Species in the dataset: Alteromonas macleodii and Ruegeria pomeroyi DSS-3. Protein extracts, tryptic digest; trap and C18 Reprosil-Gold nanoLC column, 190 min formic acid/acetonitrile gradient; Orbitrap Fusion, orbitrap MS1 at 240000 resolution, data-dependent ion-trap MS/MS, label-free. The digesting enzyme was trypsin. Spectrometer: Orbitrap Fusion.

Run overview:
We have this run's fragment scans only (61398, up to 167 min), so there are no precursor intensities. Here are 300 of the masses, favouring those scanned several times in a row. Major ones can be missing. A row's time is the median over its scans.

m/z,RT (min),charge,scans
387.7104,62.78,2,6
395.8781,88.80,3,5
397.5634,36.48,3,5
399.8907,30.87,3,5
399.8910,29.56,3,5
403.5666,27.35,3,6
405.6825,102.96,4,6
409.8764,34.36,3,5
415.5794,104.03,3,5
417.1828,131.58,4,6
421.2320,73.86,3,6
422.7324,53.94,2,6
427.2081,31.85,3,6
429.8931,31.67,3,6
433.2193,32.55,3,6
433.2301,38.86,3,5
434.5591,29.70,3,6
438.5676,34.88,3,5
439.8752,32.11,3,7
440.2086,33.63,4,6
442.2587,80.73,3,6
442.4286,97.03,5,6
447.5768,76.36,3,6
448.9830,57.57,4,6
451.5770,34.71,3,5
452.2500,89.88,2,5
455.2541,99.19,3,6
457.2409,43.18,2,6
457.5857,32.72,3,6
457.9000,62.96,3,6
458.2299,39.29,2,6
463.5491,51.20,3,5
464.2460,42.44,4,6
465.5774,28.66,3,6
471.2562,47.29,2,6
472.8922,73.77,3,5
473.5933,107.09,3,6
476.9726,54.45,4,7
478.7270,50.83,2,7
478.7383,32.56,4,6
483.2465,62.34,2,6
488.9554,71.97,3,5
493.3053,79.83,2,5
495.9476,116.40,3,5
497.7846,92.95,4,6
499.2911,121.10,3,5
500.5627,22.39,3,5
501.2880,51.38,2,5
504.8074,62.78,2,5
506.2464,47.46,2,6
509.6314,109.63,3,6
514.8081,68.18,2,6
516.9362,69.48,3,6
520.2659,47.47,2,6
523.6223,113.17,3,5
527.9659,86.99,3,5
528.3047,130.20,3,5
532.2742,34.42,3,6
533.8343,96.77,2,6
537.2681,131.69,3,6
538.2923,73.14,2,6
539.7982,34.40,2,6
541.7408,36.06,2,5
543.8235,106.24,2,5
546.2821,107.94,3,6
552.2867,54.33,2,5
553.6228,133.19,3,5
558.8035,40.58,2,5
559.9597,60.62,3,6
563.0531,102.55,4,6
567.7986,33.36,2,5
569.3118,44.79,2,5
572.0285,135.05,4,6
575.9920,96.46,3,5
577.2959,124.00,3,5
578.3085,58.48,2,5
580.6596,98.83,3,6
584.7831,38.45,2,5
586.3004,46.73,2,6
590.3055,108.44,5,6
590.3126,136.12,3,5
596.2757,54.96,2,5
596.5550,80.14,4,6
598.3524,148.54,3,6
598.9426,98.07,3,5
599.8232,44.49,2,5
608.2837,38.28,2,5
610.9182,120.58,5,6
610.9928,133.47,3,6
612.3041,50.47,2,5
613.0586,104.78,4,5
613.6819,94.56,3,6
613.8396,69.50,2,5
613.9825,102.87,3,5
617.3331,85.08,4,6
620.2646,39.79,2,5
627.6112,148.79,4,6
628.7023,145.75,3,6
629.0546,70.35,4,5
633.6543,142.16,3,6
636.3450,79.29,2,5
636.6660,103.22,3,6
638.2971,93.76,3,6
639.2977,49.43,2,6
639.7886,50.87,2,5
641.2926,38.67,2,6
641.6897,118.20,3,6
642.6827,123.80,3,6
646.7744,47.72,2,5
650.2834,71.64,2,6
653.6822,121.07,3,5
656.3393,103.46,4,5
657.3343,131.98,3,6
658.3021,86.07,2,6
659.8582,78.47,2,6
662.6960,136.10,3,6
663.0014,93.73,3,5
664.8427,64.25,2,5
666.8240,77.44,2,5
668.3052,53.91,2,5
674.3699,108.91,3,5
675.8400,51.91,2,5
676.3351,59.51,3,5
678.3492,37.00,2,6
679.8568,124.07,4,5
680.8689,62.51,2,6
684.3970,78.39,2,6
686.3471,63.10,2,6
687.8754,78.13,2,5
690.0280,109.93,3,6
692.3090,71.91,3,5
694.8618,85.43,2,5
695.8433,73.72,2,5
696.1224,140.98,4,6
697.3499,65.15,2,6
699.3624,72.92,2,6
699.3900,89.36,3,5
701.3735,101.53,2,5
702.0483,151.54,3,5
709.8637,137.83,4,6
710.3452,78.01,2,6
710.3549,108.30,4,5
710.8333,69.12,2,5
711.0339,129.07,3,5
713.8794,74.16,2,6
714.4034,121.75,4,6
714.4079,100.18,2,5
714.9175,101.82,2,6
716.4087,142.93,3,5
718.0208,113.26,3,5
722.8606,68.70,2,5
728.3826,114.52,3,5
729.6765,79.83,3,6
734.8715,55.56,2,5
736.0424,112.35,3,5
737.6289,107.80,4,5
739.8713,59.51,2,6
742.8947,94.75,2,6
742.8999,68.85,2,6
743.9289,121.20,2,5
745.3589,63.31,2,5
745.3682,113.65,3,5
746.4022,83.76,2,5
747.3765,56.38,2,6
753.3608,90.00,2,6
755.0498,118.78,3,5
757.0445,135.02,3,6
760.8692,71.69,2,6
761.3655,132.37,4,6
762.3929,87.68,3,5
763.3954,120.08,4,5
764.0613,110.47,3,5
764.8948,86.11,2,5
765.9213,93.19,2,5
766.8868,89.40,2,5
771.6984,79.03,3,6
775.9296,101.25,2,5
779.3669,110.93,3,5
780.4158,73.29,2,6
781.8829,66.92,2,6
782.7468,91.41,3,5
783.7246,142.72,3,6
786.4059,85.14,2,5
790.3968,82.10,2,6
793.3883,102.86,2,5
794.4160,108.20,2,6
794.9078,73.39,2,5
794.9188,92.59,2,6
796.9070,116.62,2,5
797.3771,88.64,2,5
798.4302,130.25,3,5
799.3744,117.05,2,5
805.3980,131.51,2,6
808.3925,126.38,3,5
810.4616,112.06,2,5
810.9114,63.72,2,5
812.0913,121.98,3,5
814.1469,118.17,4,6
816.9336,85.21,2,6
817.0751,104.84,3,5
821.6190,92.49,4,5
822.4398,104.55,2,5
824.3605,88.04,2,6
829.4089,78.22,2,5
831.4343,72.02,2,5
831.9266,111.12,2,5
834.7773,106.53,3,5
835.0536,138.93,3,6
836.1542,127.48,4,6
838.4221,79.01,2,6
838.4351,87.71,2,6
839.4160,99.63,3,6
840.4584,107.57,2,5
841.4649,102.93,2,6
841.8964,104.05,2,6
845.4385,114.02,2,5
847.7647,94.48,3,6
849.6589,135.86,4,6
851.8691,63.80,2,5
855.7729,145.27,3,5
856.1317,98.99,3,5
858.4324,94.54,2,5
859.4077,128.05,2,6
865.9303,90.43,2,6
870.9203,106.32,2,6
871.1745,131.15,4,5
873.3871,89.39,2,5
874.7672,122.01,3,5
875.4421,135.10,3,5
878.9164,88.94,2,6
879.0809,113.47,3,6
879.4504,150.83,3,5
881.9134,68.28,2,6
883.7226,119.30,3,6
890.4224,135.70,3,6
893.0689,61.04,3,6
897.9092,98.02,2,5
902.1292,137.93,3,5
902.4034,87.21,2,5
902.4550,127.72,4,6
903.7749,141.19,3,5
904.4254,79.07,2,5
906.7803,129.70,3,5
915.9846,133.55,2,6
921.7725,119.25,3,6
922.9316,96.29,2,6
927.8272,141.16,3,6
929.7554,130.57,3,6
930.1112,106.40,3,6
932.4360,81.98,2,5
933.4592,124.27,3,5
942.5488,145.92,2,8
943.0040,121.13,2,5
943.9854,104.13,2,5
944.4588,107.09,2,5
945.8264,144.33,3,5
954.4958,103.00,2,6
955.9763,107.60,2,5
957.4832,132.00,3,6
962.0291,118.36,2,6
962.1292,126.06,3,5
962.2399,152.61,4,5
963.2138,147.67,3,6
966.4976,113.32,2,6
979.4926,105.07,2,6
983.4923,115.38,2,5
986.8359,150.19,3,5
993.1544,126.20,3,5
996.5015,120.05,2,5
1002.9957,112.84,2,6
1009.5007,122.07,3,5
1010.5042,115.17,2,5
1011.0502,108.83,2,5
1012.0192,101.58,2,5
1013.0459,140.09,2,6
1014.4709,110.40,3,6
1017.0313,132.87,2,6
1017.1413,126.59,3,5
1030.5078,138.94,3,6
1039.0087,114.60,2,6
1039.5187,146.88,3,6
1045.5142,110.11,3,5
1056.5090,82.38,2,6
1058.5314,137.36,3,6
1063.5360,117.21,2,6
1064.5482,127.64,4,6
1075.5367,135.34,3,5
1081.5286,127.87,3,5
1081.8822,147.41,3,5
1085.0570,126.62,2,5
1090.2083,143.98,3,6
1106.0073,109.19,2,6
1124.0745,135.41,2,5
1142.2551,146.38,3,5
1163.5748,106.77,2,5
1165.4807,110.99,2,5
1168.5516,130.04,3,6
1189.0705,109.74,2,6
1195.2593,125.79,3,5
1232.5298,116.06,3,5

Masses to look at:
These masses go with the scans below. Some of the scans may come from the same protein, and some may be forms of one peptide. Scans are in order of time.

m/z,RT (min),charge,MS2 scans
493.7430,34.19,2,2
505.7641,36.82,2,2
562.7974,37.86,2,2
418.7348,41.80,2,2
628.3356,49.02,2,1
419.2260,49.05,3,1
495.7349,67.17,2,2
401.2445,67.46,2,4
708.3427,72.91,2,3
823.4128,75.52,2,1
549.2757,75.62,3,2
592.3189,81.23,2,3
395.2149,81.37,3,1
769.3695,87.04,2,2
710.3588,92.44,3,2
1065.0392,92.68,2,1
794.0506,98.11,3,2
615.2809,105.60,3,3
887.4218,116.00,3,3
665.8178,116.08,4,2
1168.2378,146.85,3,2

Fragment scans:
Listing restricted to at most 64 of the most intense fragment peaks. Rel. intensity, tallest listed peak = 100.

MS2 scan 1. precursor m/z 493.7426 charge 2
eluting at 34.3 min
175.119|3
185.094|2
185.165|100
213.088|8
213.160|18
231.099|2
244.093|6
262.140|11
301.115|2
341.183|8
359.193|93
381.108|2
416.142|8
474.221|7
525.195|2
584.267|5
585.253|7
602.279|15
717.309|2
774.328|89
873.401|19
Marked peaks: y2 +DK (262.140); y3 +P (359.193); y4 +D (474.221); y5 +Q (602.279); y6 +D (717.309); y7 +G (774.328); y8 +V (873.401); b2 +LV (213.160); y3-18 (341.183); y5-18 (584.267); y5-17 (585.253); a2 (185.165); int DP-28 (185.094); int DP (213.088); int DQ (244.093); int GDQ (301.115); int GDQD (416.142)
Putative peptide: LVGDQDPDK
Match probability: 99%

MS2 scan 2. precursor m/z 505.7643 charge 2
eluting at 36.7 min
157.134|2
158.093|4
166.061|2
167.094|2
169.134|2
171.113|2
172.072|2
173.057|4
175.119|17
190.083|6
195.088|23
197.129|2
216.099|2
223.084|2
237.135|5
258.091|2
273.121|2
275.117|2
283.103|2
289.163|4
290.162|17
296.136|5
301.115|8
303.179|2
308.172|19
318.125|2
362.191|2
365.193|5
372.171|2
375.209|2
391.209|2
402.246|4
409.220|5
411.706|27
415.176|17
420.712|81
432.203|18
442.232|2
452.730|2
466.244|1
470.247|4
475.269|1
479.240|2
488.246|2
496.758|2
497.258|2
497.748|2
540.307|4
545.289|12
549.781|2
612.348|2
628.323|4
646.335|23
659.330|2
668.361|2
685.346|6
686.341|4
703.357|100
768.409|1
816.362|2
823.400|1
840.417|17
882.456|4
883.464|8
Marked peaks: y1 +R (175.119); y3 +PC(cam) (432.203); y4 +L (545.289); y5 +T (646.335); y6 +G (703.357); y7 +H (840.417); y7^2 (420.712); y8^2 +V (470.247); b2 +AV (171.113); b3 +H (308.172); b4 +G (365.193); b5 +T (466.244); y1-17 (158.093); y2-17 (318.125); y3-17 (415.176); y5-18 (628.323); y6-18 (685.346); y7-18^2 (411.706); prec-18^2 (496.758); int HG-28 (167.094); int HG (195.088); int VH (237.135); int PC(cam) (258.091); int HGT (296.136); int HGTL (409.220); prec-18^2 M+1 (497.258)
Putative peptide: AVHGTLPC(cam)R
Match probability: 99%

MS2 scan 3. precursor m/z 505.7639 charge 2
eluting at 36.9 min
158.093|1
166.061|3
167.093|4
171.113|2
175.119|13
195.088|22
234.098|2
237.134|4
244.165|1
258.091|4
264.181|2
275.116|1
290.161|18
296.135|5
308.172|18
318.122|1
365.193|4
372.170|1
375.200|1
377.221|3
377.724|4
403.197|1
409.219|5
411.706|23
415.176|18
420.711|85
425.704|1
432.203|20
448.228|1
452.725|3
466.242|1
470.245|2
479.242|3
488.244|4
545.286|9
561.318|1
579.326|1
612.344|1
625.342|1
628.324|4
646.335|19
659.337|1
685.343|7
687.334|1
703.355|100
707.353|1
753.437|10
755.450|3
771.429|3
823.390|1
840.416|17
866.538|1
Same precursor as scan 2 and at about the same time. Recurring here: scan 2's y1, y3, y4, y5, y6, y7, y7^2 and y8^2.
Marked peaks: y1 +R (175.119); y3 +PC(cam) (432.203); y4 +L (545.286); y5 +T (646.335); y6 +G (703.355); y7 +H (840.416); y7^2 (420.711); y8^2 +V (470.245); b2 +AV (171.113); b3 +H (308.172); b4 +G (365.193); b5 +T (466.242); b6 +L (579.326); y1-17 (158.093); y2-17 (318.122); y3-17 (415.176); y5-18 (628.324); y6-18 (685.343); y7-17 (823.390); y7-18^2 (411.706); b5-18 (448.228); b6-18 (561.318); int HG-28 (167.093); int HG (195.088); int VH (237.134); int PC(cam) (258.091); int HGT (296.135); int HGTL (409.219)
Putative peptide: AVHGTLPC(cam)R
Match probability: 99%

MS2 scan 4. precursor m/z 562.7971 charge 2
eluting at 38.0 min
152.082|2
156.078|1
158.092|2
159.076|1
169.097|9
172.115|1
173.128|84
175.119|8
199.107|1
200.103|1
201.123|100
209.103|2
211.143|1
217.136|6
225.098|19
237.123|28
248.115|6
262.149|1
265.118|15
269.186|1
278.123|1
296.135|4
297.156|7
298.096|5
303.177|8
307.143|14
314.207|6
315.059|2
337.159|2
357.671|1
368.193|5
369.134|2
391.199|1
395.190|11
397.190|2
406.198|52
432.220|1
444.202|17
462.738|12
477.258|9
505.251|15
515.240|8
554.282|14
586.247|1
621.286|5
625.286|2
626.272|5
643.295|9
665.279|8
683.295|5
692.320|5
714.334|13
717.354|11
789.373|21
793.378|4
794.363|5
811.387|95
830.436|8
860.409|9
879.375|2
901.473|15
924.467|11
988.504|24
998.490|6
Marked peaks: y2 +C(cam)K (307.143); y3 +H (444.202); y4 +A (515.240); y5 +Q (643.295); y6 +A (714.334); y6^2 (357.671); y7 +P (811.387); y7^2 (406.198); y8 +I (924.467); y8^2 (462.738); b2 +TV (201.123); b3 +I (314.207); y5-17 (626.272); y7-17 (794.363); a2 (173.128); prec-17^2 (554.282); int PA (169.097); int AQ (200.103); int AH (209.103); int IP (211.143); int PAQ (297.156); int HC(cam) (298.096); int QAH (337.159); int PAQA (368.193); int AHC(cam) (369.134); int PAQAH (505.251); int PAQAHC(cam) (665.279)
Putative peptide: TVIPAQAHC(cam)K
Match probability: 99%
Probable second peptide in the scan: HSALGVEEQR, 2+, precursor 563.28. Ions: y1 (175.119); b2 (225.098); b3 (296.135); y2 (303.177); y3 (432.220); y6 (717.354); y7 (830.436); y8 (901.473); y9 (988.504)

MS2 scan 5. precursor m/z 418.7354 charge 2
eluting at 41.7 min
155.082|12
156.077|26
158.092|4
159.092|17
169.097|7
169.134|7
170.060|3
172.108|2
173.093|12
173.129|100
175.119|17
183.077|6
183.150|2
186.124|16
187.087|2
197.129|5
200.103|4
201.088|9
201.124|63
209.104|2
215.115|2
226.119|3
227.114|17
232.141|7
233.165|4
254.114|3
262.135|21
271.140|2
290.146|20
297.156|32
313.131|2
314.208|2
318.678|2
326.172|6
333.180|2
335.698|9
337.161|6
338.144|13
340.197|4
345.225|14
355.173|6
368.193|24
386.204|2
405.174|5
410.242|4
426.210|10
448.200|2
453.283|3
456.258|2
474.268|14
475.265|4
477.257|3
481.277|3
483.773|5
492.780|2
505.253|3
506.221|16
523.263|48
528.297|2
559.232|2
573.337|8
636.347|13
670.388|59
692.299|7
Relative to scan 4, this peptide measures about 288.12 Da lighter. The peaks in common include that scan's b2 and b3. Shifted by that mass: scan 4's y3 to 156.077 (y1 here), y4 to 227.114 (y2 here), y5 to 355.173 (y3 here), y6 to 426.210 (y4 here), y7 to 523.263 (y5 here).
Marked peaks: y1 +H (156.077); y2 +A (227.114); y3 +Q (355.173); y4 +A (426.210); y5 +P (523.263); y5^2 (262.135); y6 +I (636.347); y6^2 (318.678); b2 +TV (201.124); b3 +I (314.208); y2-18 (209.104); y3-18 (337.161); y3-17 (338.144); a2 (173.129); int PA (169.097); int AQ-28 (172.108); int AQ (200.103); int AQA (271.140); int PAQ (297.156); int PAQA (368.193); int IPAQ (410.242)
Putative peptide: TVIPAQAH
Match probability: 99%

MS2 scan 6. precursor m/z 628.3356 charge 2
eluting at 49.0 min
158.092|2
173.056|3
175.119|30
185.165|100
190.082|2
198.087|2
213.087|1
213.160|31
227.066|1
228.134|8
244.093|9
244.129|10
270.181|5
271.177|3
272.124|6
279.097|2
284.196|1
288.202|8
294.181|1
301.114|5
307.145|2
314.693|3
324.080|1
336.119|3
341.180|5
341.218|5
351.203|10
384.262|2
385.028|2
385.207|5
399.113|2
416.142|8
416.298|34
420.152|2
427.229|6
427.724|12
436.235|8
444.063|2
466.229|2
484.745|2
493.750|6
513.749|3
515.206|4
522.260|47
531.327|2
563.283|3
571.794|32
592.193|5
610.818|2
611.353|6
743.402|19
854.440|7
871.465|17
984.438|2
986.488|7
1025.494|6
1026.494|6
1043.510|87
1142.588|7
Relative to scan 1, this peptide measures about 269.19 Da heavier. Recurring here: scan 1's b2. Shifted by that mass: scan 1's y2 to 531.327 (y4 here), y4 to 743.402 (y6 here), y5 to 871.465 (y7 here), y6 to 986.488 (y8 here), y7 to 1043.510 (y9 here).
Marked peaks: y1 +R (175.119); y2 +L (288.202); y3 +K (416.298); y4 +D (531.327); y5^2 +P (314.693); y6 +D (743.402); y7 +Q (871.465); y7^2 (436.235); y8 +D (986.488); y8^2 (493.750); y9 +G (1043.510); y9^2 (522.260); y10 +V (1142.588); y10^2 (571.794); b2 +LV (213.160); b3 +G (270.181); b4 +D (385.207); y1-17 (158.092); y2-17 (271.177); y5-17 (611.353); y7-17 (854.440); y7-18^2 (427.229); y7-17^2 (427.724); y9-18 (1025.494); y9-17 (1026.494); y9-17^2 (513.749); y10-17^2 (563.283); a2 (185.165); int GD (173.056); int DP (213.087); int DQ (244.093); int DK (244.129); int VGD (272.124); int GDQ (301.114); int PDK (341.180); int GDQD (416.142)
Putative peptide: LVGDQDPDKLR
Match probability: 99%

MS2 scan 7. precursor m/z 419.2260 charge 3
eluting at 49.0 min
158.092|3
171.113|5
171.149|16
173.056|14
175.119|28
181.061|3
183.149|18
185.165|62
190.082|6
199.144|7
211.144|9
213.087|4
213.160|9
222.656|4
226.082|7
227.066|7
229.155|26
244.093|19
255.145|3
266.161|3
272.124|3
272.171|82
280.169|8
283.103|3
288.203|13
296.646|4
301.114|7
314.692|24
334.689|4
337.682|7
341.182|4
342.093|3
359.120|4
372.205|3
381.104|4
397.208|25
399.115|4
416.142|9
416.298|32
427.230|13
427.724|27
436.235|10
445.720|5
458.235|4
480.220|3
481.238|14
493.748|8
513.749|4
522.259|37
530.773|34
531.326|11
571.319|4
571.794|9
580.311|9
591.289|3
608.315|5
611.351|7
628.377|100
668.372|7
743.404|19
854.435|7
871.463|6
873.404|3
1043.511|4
Same neutral mass as scan 6, at another charge and at about the same time. Shared peaks include that scan's y5^2, y6, y7, y7^2, y8^2, y9, y9^2 and y10^2.
Marked peaks: y1 +R (175.119); y2 +L (288.203); y3 +K (416.298); y4 +D (531.326); y5 +P (628.377); y5^2 (314.692); y6 +D (743.404); y6^2 (372.205); y7 +Q (871.463); y7^2 (436.235); y8^2 +D (493.748); y9 +G (1043.511); y9^2 (522.259); y10^2 +V (571.794); b2 +LV (213.160); y1-17 (158.092); y5-17 (611.351); y7-17 (854.435); y7-18^2 (427.230); y7-17^2 (427.724); y9-17^2 (513.749); a2 (185.165); int GD (173.056); int DP (213.087); int DQ (244.093); int VGD (272.124); int GDQ (301.114); int PDK (341.182); int DQD (359.120); int GDQD (416.142)
Putative peptide: LVGDQDPDKLR
Match probability: 99%

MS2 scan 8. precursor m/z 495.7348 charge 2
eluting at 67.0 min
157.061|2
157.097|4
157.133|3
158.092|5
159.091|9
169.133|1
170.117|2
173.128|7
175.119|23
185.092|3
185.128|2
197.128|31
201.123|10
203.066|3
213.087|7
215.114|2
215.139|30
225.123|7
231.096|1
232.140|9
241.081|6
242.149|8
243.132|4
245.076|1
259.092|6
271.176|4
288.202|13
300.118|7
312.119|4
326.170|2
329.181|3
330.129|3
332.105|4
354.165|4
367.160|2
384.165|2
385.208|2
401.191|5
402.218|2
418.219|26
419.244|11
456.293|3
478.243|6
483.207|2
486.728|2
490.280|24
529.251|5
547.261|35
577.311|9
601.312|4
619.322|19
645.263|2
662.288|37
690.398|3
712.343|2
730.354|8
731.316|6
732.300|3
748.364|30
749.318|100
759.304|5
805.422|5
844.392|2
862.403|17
Marked peaks: y1 +R (175.119); y2 +G (232.140); y3 +W (418.219); y4 +E (547.261); y5 +D (662.288); y6 +S (749.318); y7 +L (862.403); b3 +GAL (242.149); b4 +S (329.181); y1-17 (158.092); y2-17 (215.114); y3-17 (401.191); y4-18 (529.251); y5-17 (645.263); y6-18 (731.316); y6-17 (732.300); y7-18 (844.392); prec-18^2 (486.728); int AL-28 (157.133); int LS-28 (173.128); int AL (185.128); int LS (201.123); int SD (203.066); int DE (245.076); int SDE (332.105); imm(W) (159.091)
Putative peptide: GALSDEWGR
Match probability: 99%

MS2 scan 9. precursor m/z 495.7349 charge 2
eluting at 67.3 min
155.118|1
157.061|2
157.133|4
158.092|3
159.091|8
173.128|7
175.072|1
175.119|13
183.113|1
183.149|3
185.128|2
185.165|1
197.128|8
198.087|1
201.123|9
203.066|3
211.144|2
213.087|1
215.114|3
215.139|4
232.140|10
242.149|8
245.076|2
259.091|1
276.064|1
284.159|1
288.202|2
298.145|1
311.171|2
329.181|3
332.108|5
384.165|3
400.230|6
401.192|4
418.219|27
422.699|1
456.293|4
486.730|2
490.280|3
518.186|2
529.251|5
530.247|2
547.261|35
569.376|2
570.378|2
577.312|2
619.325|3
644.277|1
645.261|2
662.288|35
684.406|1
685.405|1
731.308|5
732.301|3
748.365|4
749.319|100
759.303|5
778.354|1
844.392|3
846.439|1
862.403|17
Same precursor as scan 8 and at about the same time. The peaks in common include that scan's b4, y1, y2, y3, y4, y5, y6 and y7.
Marked peaks: y1 +R (175.119); y2 +G (232.140); y3 +W (418.219); y4 +E (547.261); y5 +D (662.288); y6 +S (749.319); y7 +L (862.403); b3 +GAL (242.149); b4 +S (329.181); y1-17 (158.092); y2-17 (215.114); y3-17 (401.192); y4-18 (529.251); y5-18 (644.277); y5-17 (645.261); y6-18 (731.308); y7-18 (844.392); y7-18^2 (422.699); b4-18 (311.171); prec-18^2 (486.730); int AL-28 (157.133); int LS-28 (173.128); int SD-28 (175.072); int LS-18 (183.113); int AL (185.128); int LS (201.123); int SD (203.066); int DE (245.076); int SDE (332.108); int SDEW (518.186); imm(W) (159.091)
Putative peptide: GALSDEWGR
Match probability: 99%

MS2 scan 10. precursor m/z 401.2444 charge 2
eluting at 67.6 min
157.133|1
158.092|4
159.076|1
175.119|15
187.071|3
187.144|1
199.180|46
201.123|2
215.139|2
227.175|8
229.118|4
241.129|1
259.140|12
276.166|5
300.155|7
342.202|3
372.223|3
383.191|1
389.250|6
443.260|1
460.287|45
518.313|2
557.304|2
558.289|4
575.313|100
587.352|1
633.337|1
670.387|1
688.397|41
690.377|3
Marked peaks: y1 +R (175.119); y2 +T (276.166); y3 +L (389.250); y4 +A (460.287); y5 +D (575.313); y6 +L (688.397); b2 +IL (227.175); b3 +D (342.202); y1-17 (158.092); y2-17 (259.140); y3-17 (372.223); y4-17 (443.260); y5-18 (557.304); y5-17 (558.289); y6-18 (670.387); a2 (199.180); int DA-28 (159.076); int DA (187.071); int LT-28 (187.144); int LD-28 (201.123); int LT (215.139); int LD (229.118); int LDA (300.155)
Putative peptide: ILDALTR
Match probability: 99%

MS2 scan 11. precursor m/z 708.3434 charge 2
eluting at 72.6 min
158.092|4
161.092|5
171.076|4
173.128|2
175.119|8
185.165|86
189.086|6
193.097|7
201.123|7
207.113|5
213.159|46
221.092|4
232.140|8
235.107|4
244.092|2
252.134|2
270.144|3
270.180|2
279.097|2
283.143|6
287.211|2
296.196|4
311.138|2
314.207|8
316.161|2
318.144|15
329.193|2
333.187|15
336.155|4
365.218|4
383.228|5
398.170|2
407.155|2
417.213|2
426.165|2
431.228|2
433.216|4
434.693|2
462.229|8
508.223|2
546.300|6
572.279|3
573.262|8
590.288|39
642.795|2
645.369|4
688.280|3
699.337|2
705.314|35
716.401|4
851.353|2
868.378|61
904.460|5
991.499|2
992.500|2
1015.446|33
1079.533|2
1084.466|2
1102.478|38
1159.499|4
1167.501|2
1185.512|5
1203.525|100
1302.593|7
Marked peaks: y1 +R (175.119); y2 +G (232.140); y3 +T (333.187); y4 +E (462.229); y5 +Q (590.288); y6 +D (705.314); y7 +Y (868.378); y7^2 (434.693); y8 +F (1015.446); y8^2 (508.223); y9 +S (1102.478); y10 +T (1203.525); y11 +V (1302.593); b2 +IV (213.159); b3 +T (314.207); y1-17 (158.092); y3-17 (316.161); y5-18 (572.279); y5-17 (573.262); y7-17 (851.353); y9-18 (1084.466); y10-18 (1185.512); y11-18^2 (642.795); b3-18 (296.196); b4-18 (383.228); a2 (185.165); prec-18^2 (699.337); int TS-28 (161.092); int TS-18 (171.076); int VT-28 (173.128); int TS (189.086); int VT (201.123); int SF-28 (207.113); int SF (235.107); int DQ (244.092); int YD (279.097); int FY-28 (283.143); int FY (311.138); int TSF-18 (318.144); int TSF (336.155); int SFY (398.170); int YDQ (407.155); int FYD (426.165)
Putative peptide: IVTSFYDQETGR
Match probability: 99%
Probable second peptide in the scan: GYDSSGMAVLSNGR, 2+, precursor 707.32. Ions: b2 (221.092); y4 (433.216); y5 (546.300); y6 (645.369); y7 (716.401); y9 (904.460); y10 (991.499)

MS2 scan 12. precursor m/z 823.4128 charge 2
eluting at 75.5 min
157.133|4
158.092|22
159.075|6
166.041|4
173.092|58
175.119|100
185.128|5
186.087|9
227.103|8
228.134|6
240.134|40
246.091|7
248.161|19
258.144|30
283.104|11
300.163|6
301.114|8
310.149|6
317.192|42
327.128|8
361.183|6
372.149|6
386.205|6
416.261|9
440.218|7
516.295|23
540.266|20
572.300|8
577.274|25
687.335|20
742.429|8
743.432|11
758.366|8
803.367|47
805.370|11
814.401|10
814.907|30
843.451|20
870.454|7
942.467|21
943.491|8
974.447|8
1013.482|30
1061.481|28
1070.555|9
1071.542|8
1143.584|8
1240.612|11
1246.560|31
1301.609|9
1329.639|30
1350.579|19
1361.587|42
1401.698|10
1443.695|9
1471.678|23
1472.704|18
Marked peaks: y1 +R (175.119); y3 +AA (317.192); y5 +ME (577.274); y7 +PE (803.367); y10 +IAR (1143.584); y10^2 (572.300); b2 +AS (159.075); b3 +V (258.144); b8 (843.451); b12 (1329.639); b14 +AA (1471.678); y1-17 (158.092); y3-17 (300.163); y9-17 (1013.482); y11-17 (1240.612); b3-18 (240.134); a14 (1443.695); prec-18^2 (814.401); prec-17^2 (814.907); int IA-28 (157.133); int IA (185.128); int PE (227.103); int NI (228.134); int MN (246.091)
Putative peptide: ASVMNIARPEMEAAR
Match probability: 99%
Probable second peptide in the scan: TALDGGASDTAFYETK, 2+, precursor 823.88. Ions: b2 (173.092); y2 (248.161); y4 (540.266); y5 (687.335); y6 (758.366); y8 (974.447); y9 (1061.481); y12 (1246.560); y13 (1361.587)

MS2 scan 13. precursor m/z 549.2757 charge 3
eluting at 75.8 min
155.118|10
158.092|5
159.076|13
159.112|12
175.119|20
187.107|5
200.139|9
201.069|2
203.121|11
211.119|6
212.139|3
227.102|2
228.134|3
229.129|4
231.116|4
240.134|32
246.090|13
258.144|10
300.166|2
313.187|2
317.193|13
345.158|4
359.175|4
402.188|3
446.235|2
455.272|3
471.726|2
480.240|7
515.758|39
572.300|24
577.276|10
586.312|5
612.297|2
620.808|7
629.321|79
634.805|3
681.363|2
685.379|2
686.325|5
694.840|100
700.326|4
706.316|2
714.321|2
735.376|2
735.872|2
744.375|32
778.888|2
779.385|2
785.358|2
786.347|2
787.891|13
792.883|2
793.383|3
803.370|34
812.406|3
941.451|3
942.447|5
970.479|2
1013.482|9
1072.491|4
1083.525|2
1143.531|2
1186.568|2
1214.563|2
Same neutral mass as scan 12, in a different charge state and at about the same time. Recurring here: scan 12's b2, b3, y1, y3, y5, y7 and y10^2.
Marked peaks: y1 +R (175.119); y3 +AA (317.193); y4 +E (446.235); y5 +M (577.276); y6 +E (706.316); y7 +P (803.370); y7^2 (402.188); y8^2 +R (480.240); y9^2 +A (515.758); y10^2 +I (572.300); y11^2 +N (629.321); y12^2 +M (694.840); y13^2 +V (744.375); y14^2 +S (787.891); b2 +AS (159.076); b3 +V (258.144); y1-17 (158.092); y2-17 (229.129); y3-17 (300.166); y7-18 (785.358); y7-17 (786.347); y8-17 (942.447); y8-17^2 (471.726); y9-17 (1013.482); y11-17^2 (620.808); y12-17^2 (686.325); y13-18^2 (735.376); y14-18^2 (778.888); y14-17^2 (779.385); b3-18 (240.134); int SV-28 (159.112); int SV (187.107); int NI-28 (200.139); int VM-28 (203.121); int PE (227.102); int NI (228.134); int VM (231.116); int MN (246.090); int VMN (345.158); int MNI (359.175); int NIAR (455.272); y13-18^2 M+1 (735.872)
Putative peptide: ASVMNIARPEMEAAR
Match probability: 99%

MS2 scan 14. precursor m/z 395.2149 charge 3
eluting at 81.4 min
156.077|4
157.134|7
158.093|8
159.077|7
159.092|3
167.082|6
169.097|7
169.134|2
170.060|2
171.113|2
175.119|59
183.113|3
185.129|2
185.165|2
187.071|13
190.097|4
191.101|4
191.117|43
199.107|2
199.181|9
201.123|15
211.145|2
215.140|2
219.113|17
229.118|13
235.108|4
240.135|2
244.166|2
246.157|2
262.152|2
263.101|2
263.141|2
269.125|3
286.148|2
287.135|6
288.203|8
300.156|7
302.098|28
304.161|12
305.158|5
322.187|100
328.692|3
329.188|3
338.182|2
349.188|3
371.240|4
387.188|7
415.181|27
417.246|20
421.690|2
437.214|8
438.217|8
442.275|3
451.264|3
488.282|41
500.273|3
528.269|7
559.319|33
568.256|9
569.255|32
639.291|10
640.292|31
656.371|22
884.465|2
Marked peaks: y1 +R (175.119); y2 +E (304.161); y3 +I (417.246); y4 +A (488.282); y5 +A (559.319); y6 +P (656.371); y6^2 (328.692); b2 +ID (229.118); b3 +A (300.156); b4 +D (415.181); b5 +L (528.269); y1-17 (158.093); y2-18 (286.148); y2-17 (287.135); a2 (201.123); a4 (387.188); a5 (500.273); int PAA (240.135); int DAD (302.098)
Putative peptide: IDADLPAAIER
Match probability: 99%

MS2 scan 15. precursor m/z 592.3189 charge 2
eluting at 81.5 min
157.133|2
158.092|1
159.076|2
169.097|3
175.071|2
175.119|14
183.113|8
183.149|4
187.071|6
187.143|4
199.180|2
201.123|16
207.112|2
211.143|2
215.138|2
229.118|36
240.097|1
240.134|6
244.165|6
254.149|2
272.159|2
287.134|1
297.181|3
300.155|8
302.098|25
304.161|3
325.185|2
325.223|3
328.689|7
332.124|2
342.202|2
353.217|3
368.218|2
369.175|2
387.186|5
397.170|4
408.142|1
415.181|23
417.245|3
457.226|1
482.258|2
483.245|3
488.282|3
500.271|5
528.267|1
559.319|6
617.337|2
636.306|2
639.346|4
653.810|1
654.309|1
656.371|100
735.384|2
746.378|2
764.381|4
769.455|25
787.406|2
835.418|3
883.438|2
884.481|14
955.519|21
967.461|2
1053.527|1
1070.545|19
Same neutral mass as scan 14, at another charge and at about the same time. The peaks in common include scan 14's b5, y1, y2, y3, y4, y5, y6 and y6^2.
Marked peaks: y1 +R (175.119); y2 +E (304.161); y3 +I (417.245); y4 +A (488.282); y5 +A (559.319); y6 +P (656.371); y6^2 (328.689); y7 +L (769.455); y8 +D (884.481); y9 +A (955.519); y10 +D (1070.545); b2 +ID (229.118); b3 +A (300.155); b4 +D (415.181); b5 +L (528.267); y1-17 (158.092); y2-17 (287.134); y6-17 (639.346); y10-17 (1053.527); b4-18 (397.170); a2 (201.123); a3 (272.159); a4 (387.186); a5 (500.271); int DA-28 (159.076); int PA (169.097); int LP-28 (183.149); int DA (187.071); int LP (211.143); int PAA (240.134); int DAD (302.098); int LPAA (353.217); int PAAIE (482.258)
Putative peptide: IDADLPAAIER
Match probability: 99%

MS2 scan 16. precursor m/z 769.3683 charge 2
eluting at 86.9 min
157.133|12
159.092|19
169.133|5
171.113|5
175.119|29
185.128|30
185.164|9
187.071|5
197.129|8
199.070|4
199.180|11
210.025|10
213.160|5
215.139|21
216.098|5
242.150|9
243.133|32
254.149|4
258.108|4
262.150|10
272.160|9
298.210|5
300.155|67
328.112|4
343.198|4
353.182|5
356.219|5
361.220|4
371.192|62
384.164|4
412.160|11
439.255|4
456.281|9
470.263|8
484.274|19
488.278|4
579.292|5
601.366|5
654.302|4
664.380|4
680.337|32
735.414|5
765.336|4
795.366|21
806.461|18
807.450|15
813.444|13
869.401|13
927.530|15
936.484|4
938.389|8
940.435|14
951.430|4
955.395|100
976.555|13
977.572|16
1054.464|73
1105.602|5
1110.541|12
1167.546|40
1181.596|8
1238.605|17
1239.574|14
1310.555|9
Marked peaks: y1 +R (175.119); y2 +S (262.150); y3 +V (361.220); y5 +SM (579.292); y6 +T (680.337); y7 +D (795.366); y8 +C(cam) (955.395); y9 +V (1054.464); y10 +L (1167.546); b2 +AD (187.071); b3 +I (300.155); b4 +A (371.192); b5 +L (484.274); b4-18 (353.182); a3 (272.160); a4 (343.198); a5 (456.281); int IA-28 (157.133); int IA (185.128); int LV-28 (185.164); int LV (213.160); int IAL (298.210)
Putative peptide: ADIALVC(cam)DTSMVSR
Match probability: 99%

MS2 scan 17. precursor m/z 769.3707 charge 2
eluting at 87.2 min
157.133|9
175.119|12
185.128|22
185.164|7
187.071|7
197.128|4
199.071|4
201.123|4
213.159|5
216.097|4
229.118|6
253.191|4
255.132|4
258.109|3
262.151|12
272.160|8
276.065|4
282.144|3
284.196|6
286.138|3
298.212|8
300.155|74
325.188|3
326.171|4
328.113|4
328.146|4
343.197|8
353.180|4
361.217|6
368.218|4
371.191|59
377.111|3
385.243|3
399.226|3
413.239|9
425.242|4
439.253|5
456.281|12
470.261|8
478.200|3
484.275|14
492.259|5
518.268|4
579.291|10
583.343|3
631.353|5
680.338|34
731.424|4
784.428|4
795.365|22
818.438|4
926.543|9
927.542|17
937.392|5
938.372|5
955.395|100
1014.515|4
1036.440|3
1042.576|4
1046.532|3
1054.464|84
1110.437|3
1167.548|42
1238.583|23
Same precursor as scan 16 and at about the same time. The peaks in common include that scan's y2, y3, y5, y6, y7, y8, y9 and y10.
Marked peaks: y1 +R (175.119); y2 +S (262.151); y3 +V (361.217); y4 +M (492.259); y5 +S (579.291); y6 +T (680.338); y7 +D (795.365); y8 +C(cam) (955.395); y8^2 (478.200); y9 +V (1054.464); y10 +L (1167.548); y11 +A (1238.583); b2 +AD (187.071); b3 +I (300.155); b4 +A (371.191); b5 +L (484.275); b6 +V (583.343); y8-18 (937.392); y8-17 (938.372); b3-18 (282.144); b4-18 (353.180); a3 (272.160); a4 (343.197); a5 (456.281); int IA-28 (157.133); int IA (185.128); int LV-28 (185.164); int DI-28 (201.123); int LV (213.159); int DI (229.118); int C(cam)D (276.065); int ALV (284.196); int IAL (298.212); int C(cam)DT (377.111); int DIAL (413.239)
Putative peptide: ADIALVC(cam)DTSMVSR
Match probability: 99%

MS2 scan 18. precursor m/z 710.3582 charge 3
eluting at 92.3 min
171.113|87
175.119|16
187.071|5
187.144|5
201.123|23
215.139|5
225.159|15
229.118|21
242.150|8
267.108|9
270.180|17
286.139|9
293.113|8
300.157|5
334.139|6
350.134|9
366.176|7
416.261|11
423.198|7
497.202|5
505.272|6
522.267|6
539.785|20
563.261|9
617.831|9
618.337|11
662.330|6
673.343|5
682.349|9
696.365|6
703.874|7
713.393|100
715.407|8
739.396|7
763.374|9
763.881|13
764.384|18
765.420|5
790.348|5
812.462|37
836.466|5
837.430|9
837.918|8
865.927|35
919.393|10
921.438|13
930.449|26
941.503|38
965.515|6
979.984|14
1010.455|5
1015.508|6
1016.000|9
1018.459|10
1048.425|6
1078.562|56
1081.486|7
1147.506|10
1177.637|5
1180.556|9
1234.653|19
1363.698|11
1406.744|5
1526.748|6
Marked peaks: y1 +R (175.119); y3 +QL (416.261); y6 +PAE (713.393); y7 +V (812.462); y8 +E (941.503); y9 +H (1078.562); y9^2 (539.785); y10 +V (1177.637); y11 +G (1234.653); y11^2 (617.831); y12 +E (1363.698); y12^2 (682.349); y13 +Y (1526.748); y13^2 (763.881); y15^2 +GF (865.927); y16^2 +E (930.449); y17^2 +V (979.984); y18^2 +A (1015.508); b2 +VA (171.113); b3 +V (270.180); b17^2 (921.438); y6-17 (696.365); y12-18^2 (673.343); int EG (187.071); int VE-28 (201.123); int VE (229.118); int QL (242.150); int HE (267.108); int VEG (286.139); int YE (293.113); int AVE (300.157); int EGF (334.139); int YEG (350.134); int VHE (366.176); int EGVH (423.198); int EGFY (497.202); y11^2 M+1 (618.337); y13^2 M+1 (764.384); y18^2 M+1 (1016.000)
Putative peptide: VAVEGFYEGVHEVPAEQLR
Match probability: 99%

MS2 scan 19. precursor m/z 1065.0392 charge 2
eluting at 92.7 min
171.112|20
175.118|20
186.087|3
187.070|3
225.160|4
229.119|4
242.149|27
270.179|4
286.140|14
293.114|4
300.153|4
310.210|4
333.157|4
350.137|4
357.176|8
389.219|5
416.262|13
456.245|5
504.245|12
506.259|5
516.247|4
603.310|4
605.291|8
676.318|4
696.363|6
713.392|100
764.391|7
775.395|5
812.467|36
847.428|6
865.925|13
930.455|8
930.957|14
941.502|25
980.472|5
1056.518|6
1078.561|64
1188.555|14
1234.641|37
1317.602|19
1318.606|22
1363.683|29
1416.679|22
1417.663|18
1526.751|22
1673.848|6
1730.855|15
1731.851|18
Same neutral mass as scan 18, at another charge and at about the same time. Recurring here: scan 18's y7, y8, y9, y11, y12, y13, y15^2 and y16^2.
Marked peaks: y1 +R (175.118); y3 +QL (416.262); y6 +PAE (713.392); y7 +V (812.467); y8 +E (941.502); y9 +H (1078.561); y11 +GV (1234.641); y12 +E (1363.683); y13 +Y (1526.751); y14 +F (1673.848); y15 +G (1730.855); y15^2 (865.925); y16^2 +E (930.455); b2 +VA (171.112); b3 +V (270.179); b5 +EG (456.245); b6 +F (603.310); b11 (1188.555); b12 +E (1317.602); b13 +V (1416.679); y6-17 (696.363); prec-17^2 (1056.518); int EG (187.070); int VE (229.119); int QL (242.149); int VEG (286.140); int YE (293.114); int AVE (300.153); int AVEG (357.176); y16^2 M+1 (930.957); b12 M+1 (1318.606); y15 M+1 (1731.851)
Putative peptide: VAVEGFYEGVHEVPAEQLR
Match probability: 99%

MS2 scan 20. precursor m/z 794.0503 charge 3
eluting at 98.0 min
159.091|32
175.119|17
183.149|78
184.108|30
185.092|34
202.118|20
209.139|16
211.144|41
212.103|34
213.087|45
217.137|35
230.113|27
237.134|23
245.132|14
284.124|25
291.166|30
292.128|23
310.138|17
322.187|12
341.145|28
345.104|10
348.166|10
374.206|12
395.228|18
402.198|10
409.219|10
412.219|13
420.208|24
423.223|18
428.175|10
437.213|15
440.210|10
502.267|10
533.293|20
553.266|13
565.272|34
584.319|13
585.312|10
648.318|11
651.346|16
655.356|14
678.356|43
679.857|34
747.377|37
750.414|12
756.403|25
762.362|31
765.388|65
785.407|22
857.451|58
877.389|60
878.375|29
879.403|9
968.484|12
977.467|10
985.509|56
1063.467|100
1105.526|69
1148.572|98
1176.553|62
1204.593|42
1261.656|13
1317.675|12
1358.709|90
Marked peaks: y3 +GSK (291.166); y4 +E (420.208); y5 +L (533.293); y6 +D (648.318); y7 +N (762.362); y8 +D (877.389); y9 +W (1063.467); y10 +I (1176.553); b2 +HV (237.134); b4 +EA (437.213); b5 +Q (565.272); b6 +L (678.356); b7 +S (765.388); b9 +PD (977.467); b11 +AG (1105.526); b11^2 (553.266); b12 +V (1204.593); b13 +I (1317.675); y4-18 (402.198); b3-18 (348.166); b7-18 (747.377); a2 (209.139); a4 (409.219); int SP (185.092); int PD (213.087); int PDA (284.124); int PDAG (341.145); int DND (345.104); int PDAGV (440.210); imm(W) (159.091)
Putative peptide: HVEAQLSPDAGVIWDNDLEGSK
Match probability: 99%
Probable second peptide in the scan: QTPIYQTTAYVFR, 2+, precursor 794.41. Ions: y1 (175.119); b2 (230.113); y2 (322.187); y4 (584.319); y5 (655.356); y6 (756.403); y7 (857.451); y8 (985.509); y9 (1148.572); y10 (1261.656); y11 (1358.709)

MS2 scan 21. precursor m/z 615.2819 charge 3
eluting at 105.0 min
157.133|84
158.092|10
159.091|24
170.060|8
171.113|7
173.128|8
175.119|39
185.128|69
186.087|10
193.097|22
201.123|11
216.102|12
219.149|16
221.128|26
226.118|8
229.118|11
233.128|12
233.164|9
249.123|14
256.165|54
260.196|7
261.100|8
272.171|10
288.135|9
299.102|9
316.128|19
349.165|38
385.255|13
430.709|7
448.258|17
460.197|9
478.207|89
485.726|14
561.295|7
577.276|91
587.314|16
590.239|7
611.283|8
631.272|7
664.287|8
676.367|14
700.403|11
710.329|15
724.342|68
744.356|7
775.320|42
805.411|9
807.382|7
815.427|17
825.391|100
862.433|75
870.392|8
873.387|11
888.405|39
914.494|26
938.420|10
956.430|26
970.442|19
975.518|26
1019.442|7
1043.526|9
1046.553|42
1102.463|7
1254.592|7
Marked peaks: y1 +R (175.119); y3 +AC (349.165); y4 +E (478.207); y5 +V (577.276); y6 +F (724.342); y7 +T (825.391); y8 +M (956.430); y11 +GQL (1254.592); b6 (590.239); b8 +GQ (775.320); b9 +L (888.405); b10 +M (1019.442); y1-17 (158.092); y2-17 (261.100); y4-18 (460.197); y7-18 (807.382); y8-18 (938.420); b9-18 (870.392); int GQ (186.087); int VE-28 (201.123); int TF-28 (221.128); int VE (229.118); int TF (249.123)
Putative peptide: GSSDDKGQLMTFVEACR
Match probability: 99%

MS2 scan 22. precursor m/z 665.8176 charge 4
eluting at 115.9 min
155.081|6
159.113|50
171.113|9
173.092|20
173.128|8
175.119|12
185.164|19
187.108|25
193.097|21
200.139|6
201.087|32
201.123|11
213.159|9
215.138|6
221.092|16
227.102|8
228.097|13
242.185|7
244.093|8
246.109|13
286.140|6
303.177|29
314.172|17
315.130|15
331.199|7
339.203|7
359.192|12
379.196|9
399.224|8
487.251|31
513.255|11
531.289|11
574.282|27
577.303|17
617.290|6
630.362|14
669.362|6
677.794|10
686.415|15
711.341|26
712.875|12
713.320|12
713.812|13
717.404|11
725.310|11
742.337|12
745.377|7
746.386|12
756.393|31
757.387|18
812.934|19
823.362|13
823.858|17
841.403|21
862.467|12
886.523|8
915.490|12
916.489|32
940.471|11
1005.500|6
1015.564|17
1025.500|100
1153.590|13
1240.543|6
Marked peaks: y4 (487.251); y5 +S (574.282); y6 +H (711.341); y11 (1240.543); y12^2 +N (677.794); y13^2 +A (713.320); y15^2 +GY (823.362); b2 +SV (187.108); b9 (916.489); b10 +V (1015.564); b4-18 (339.203); a2 (159.113); int GLD (286.140); int LGLD (399.224); y15^2 M+1 (823.858)
Putative peptide: SVLGLDSMLVGYANDDDAIHSPNEK
Match probability: 90%
Probable second peptide in the scan: AENLDGAAVVVISSAIKPGNPELDGAR, 4+, precursor 666.60. Ions: y1 (175.119); b2 (201.087); y3 (303.177); b3 (315.130); y5 (531.289); b8 (742.337); y7 (757.387); b9 (841.403); b10 (940.471); y10 (1025.500); y11 (1153.590)

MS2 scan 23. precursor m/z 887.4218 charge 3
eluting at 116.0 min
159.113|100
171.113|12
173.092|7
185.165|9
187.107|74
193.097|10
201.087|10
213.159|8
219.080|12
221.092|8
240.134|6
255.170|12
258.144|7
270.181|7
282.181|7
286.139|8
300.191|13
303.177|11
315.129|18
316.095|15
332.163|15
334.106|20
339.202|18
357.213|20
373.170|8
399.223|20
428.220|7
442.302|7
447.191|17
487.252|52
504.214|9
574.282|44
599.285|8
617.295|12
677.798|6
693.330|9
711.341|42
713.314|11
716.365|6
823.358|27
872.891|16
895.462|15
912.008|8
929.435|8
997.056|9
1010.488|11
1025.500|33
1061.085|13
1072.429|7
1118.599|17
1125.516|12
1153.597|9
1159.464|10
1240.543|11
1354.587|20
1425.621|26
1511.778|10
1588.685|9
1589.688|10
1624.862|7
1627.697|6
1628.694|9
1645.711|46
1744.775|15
Same neutral mass as scan 22, at another charge and at about the same time. The peaks in common include scan 22's b2, y4, y5, y6, y11, y12^2, y13^2 and y15^2.
Marked peaks: y4 (487.252); y5 +S (574.282); y6 +H (711.341); y8 +AI (895.462); y9 +D (1010.488); y10 +D (1125.516); y11 +D (1240.543); y12 +N (1354.587); y12^2 (677.798); y13 +A (1425.621); y13^2 (713.314); y14 +Y (1588.685); y15 +G (1645.711); y15^2 (823.358); y16 +V (1744.775); y16^2 (872.891); y17^2 +L (929.435); b2 +SV (187.107); b3 +L (300.191); b4 +G (357.213); y2-18 (258.144); y3-17 (373.170); y6-18 (693.330); y15-18 (1627.697); y15-17 (1628.694); b3-18 (282.181); b4-18 (339.202); a2 (159.113); int LG (171.113); int VL-28 (185.165); int GY-28 (193.097); int VL (213.159); int SM (219.080); int GY (221.092); int VLG (270.181); int GLD (286.139); int DSM-18 (316.095); int SML (332.163); int DSM (334.106); int LGLD (399.223); int LDSM (447.191); y14 M+1 (1589.688)
Putative peptide: SVLGLDSMLVGYANDDDAIHSPNEK
Match probability: 99%

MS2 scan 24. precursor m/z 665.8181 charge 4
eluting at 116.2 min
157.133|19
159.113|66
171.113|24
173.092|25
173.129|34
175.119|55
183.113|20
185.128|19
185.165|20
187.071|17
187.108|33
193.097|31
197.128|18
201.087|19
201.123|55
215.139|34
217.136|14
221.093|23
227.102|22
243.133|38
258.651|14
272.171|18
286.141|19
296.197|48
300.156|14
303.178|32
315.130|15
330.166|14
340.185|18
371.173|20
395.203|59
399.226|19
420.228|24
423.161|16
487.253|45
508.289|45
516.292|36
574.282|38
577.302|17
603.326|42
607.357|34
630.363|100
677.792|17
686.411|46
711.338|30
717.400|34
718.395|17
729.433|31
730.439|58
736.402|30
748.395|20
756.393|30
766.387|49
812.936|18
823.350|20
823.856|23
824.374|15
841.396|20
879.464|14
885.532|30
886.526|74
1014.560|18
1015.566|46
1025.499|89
The same neutral mass as scan 23, at another charge and at about the same time. Shared peaks include that scan's b2, y4, y5, y6, y12^2 and y15^2.
Marked peaks: y4 (487.253); y5 +S (574.282); y6 +H (711.338); y12^2 (677.792); y15^2 +GYA (823.350); b2 +SV (187.108); b10 (1015.566); a2 (159.113); y15^2 M+1 (823.856)
Putative peptide: SVLGLDSMLVGYANDDDAIHSPNEK
Match probability: 90%

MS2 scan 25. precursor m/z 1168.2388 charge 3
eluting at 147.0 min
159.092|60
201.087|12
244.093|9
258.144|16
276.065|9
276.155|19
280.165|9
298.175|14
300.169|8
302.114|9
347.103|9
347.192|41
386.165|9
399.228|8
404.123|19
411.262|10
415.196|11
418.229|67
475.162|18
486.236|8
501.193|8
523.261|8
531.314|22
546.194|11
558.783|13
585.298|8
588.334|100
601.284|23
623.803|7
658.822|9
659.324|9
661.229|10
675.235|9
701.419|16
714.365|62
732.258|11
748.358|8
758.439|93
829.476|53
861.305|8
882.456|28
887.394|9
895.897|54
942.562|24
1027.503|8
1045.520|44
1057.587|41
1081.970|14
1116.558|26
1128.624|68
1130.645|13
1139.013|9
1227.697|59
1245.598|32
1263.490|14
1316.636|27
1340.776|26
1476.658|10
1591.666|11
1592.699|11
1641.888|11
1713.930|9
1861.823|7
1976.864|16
Marked peaks: y2 +EK (276.155); y3 +A (347.192); y4 +A (418.229); y5 +I (531.314); y6 +G (588.334); y7 +I (701.419); y8 +G (758.439); y9 +A (829.476); y10 +L (942.562); y11 +D (1057.587); y12 +A (1128.624); y13 +V (1227.697); y14 +L (1340.776); y16 +DW (1641.888); b3 +IPS (298.175); b4 +I (411.262); b7 +STD (714.365); b9 +PA (882.456); b10 +Y (1045.520); b11 +A (1116.558); b12 +E (1245.598); b13 +A (1316.636); b14 +C(cam) (1476.658); b18 (1861.823); b19 +D (1976.864); y2-18 (258.144); b3-18 (280.165); b10-18 (1027.503); int AE (201.087); int DQ (244.093); int C(cam)D (276.065); int WL (300.169); int DW (302.114); int AC(cam)D (347.103); int DQAA (386.165); int C(cam)DQ (404.123); int DWL (415.196); int AC(cam)DQ (475.162); int ADWL (486.236); int PSISTD (601.284); imm(W) (159.092)
Putative peptide: IPSISTDPAYAEAC(cam)DQAADWLVADLAGIGIAAEK
Match probability: 95%

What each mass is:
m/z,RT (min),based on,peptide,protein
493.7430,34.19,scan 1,LVGDQDPDK,"Peptidase, M20/M25/M40 family (Q5LQ96)"
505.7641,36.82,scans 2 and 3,AVHGTLPC(cam)R,"Peptidase, M20/M25/M40 family (Q5LQ96)"
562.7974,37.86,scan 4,TVIPAQAHC(cam)K,"Peptidase, M20/M25/M40 family (Q5LQ96)"
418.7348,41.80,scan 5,TVIPAQAH,"Peptidase, M20/M25/M40 family (Q5LQ96)"
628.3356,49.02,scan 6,LVGDQDPDKLR,"Peptidase, M20/M25/M40 family (Q5LQ96)"
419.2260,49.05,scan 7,LVGDQDPDKLR,"Peptidase, M20/M25/M40 family (Q5LQ96)"
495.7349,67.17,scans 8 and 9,GALSDEWGR,"Peptidase, M20/M25/M40 family (Q5LQ96)"
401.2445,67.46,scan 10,ILDALTR,"Peptidase, M20/M25/M40 family (Q5LQ96)"
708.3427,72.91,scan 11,IVTSFYDQETGR,"Peptidase, M20/M25/M40 family (Q5LQ96)"
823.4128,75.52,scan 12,ASVMNIARPEMEAAR,"Peptidase, M20/M25/M40 family (Q5LQ96)"
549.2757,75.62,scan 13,ASVMNIARPEMEAAR,"Peptidase, M20/M25/M40 family (Q5LQ96)"
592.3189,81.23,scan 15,IDADLPAAIER,"Peptidase, M20/M25/M40 family (Q5LQ96)"
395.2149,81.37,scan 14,IDADLPAAIER,"Peptidase, M20/M25/M40 family (Q5LQ96)"
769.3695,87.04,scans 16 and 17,ADIALVC(cam)DTSMVSR,"Peptidase, M20/M25/M40 family (Q5LQ96)"
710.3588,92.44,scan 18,VAVEGFYEGVHEVPAEQLR,"Peptidase, M20/M25/M40 family (Q5LQ96)"
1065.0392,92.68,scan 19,VAVEGFYEGVHEVPAEQLR,"Peptidase, M20/M25/M40 family (Q5LQ96)"
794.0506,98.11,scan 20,HVEAQLSPDAGVIWDNDLEGSK,"Peptidase, M20/M25/M40 family (Q5LQ96)"
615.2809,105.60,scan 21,GSSDDKGQLMTFVEACR,"Peptidase, M20/M25/M40 family (Q5LQ96)"
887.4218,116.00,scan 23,SVLGLDSMLVGYANDDDAIHSPNEK,"Peptidase, M20/M25/M40 family (Q5LQ96)"
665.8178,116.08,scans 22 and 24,SVLGLDSMLVGYANDDDAIHSPNEK,"Peptidase, M20/M25/M40 family (Q5LQ96)"
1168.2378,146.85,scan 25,IPSISTDPAYAEAC(cam)DQAADWLVADLAGIGIAAEK,"Peptidase, M20/M25/M40 family (Q5LQ96)"

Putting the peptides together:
- Scans 1, 2, 3, 4, 5, 6, 7, 8, 9, 10, 11, 12, 13, 14, 15, 16, 17, 18, 19, 20, 21, 22, 23, 24 and 25: 16 peptides of Peptidase, M20/M25/M40 family (SPO2597, Q5LQ96). These scans cover residues 10-20, 27-60, 122-138, 142-150, 179-192, 237-267, 322-331, 336-346, 352-397, 416-440 and 456-462 of its 462 residues.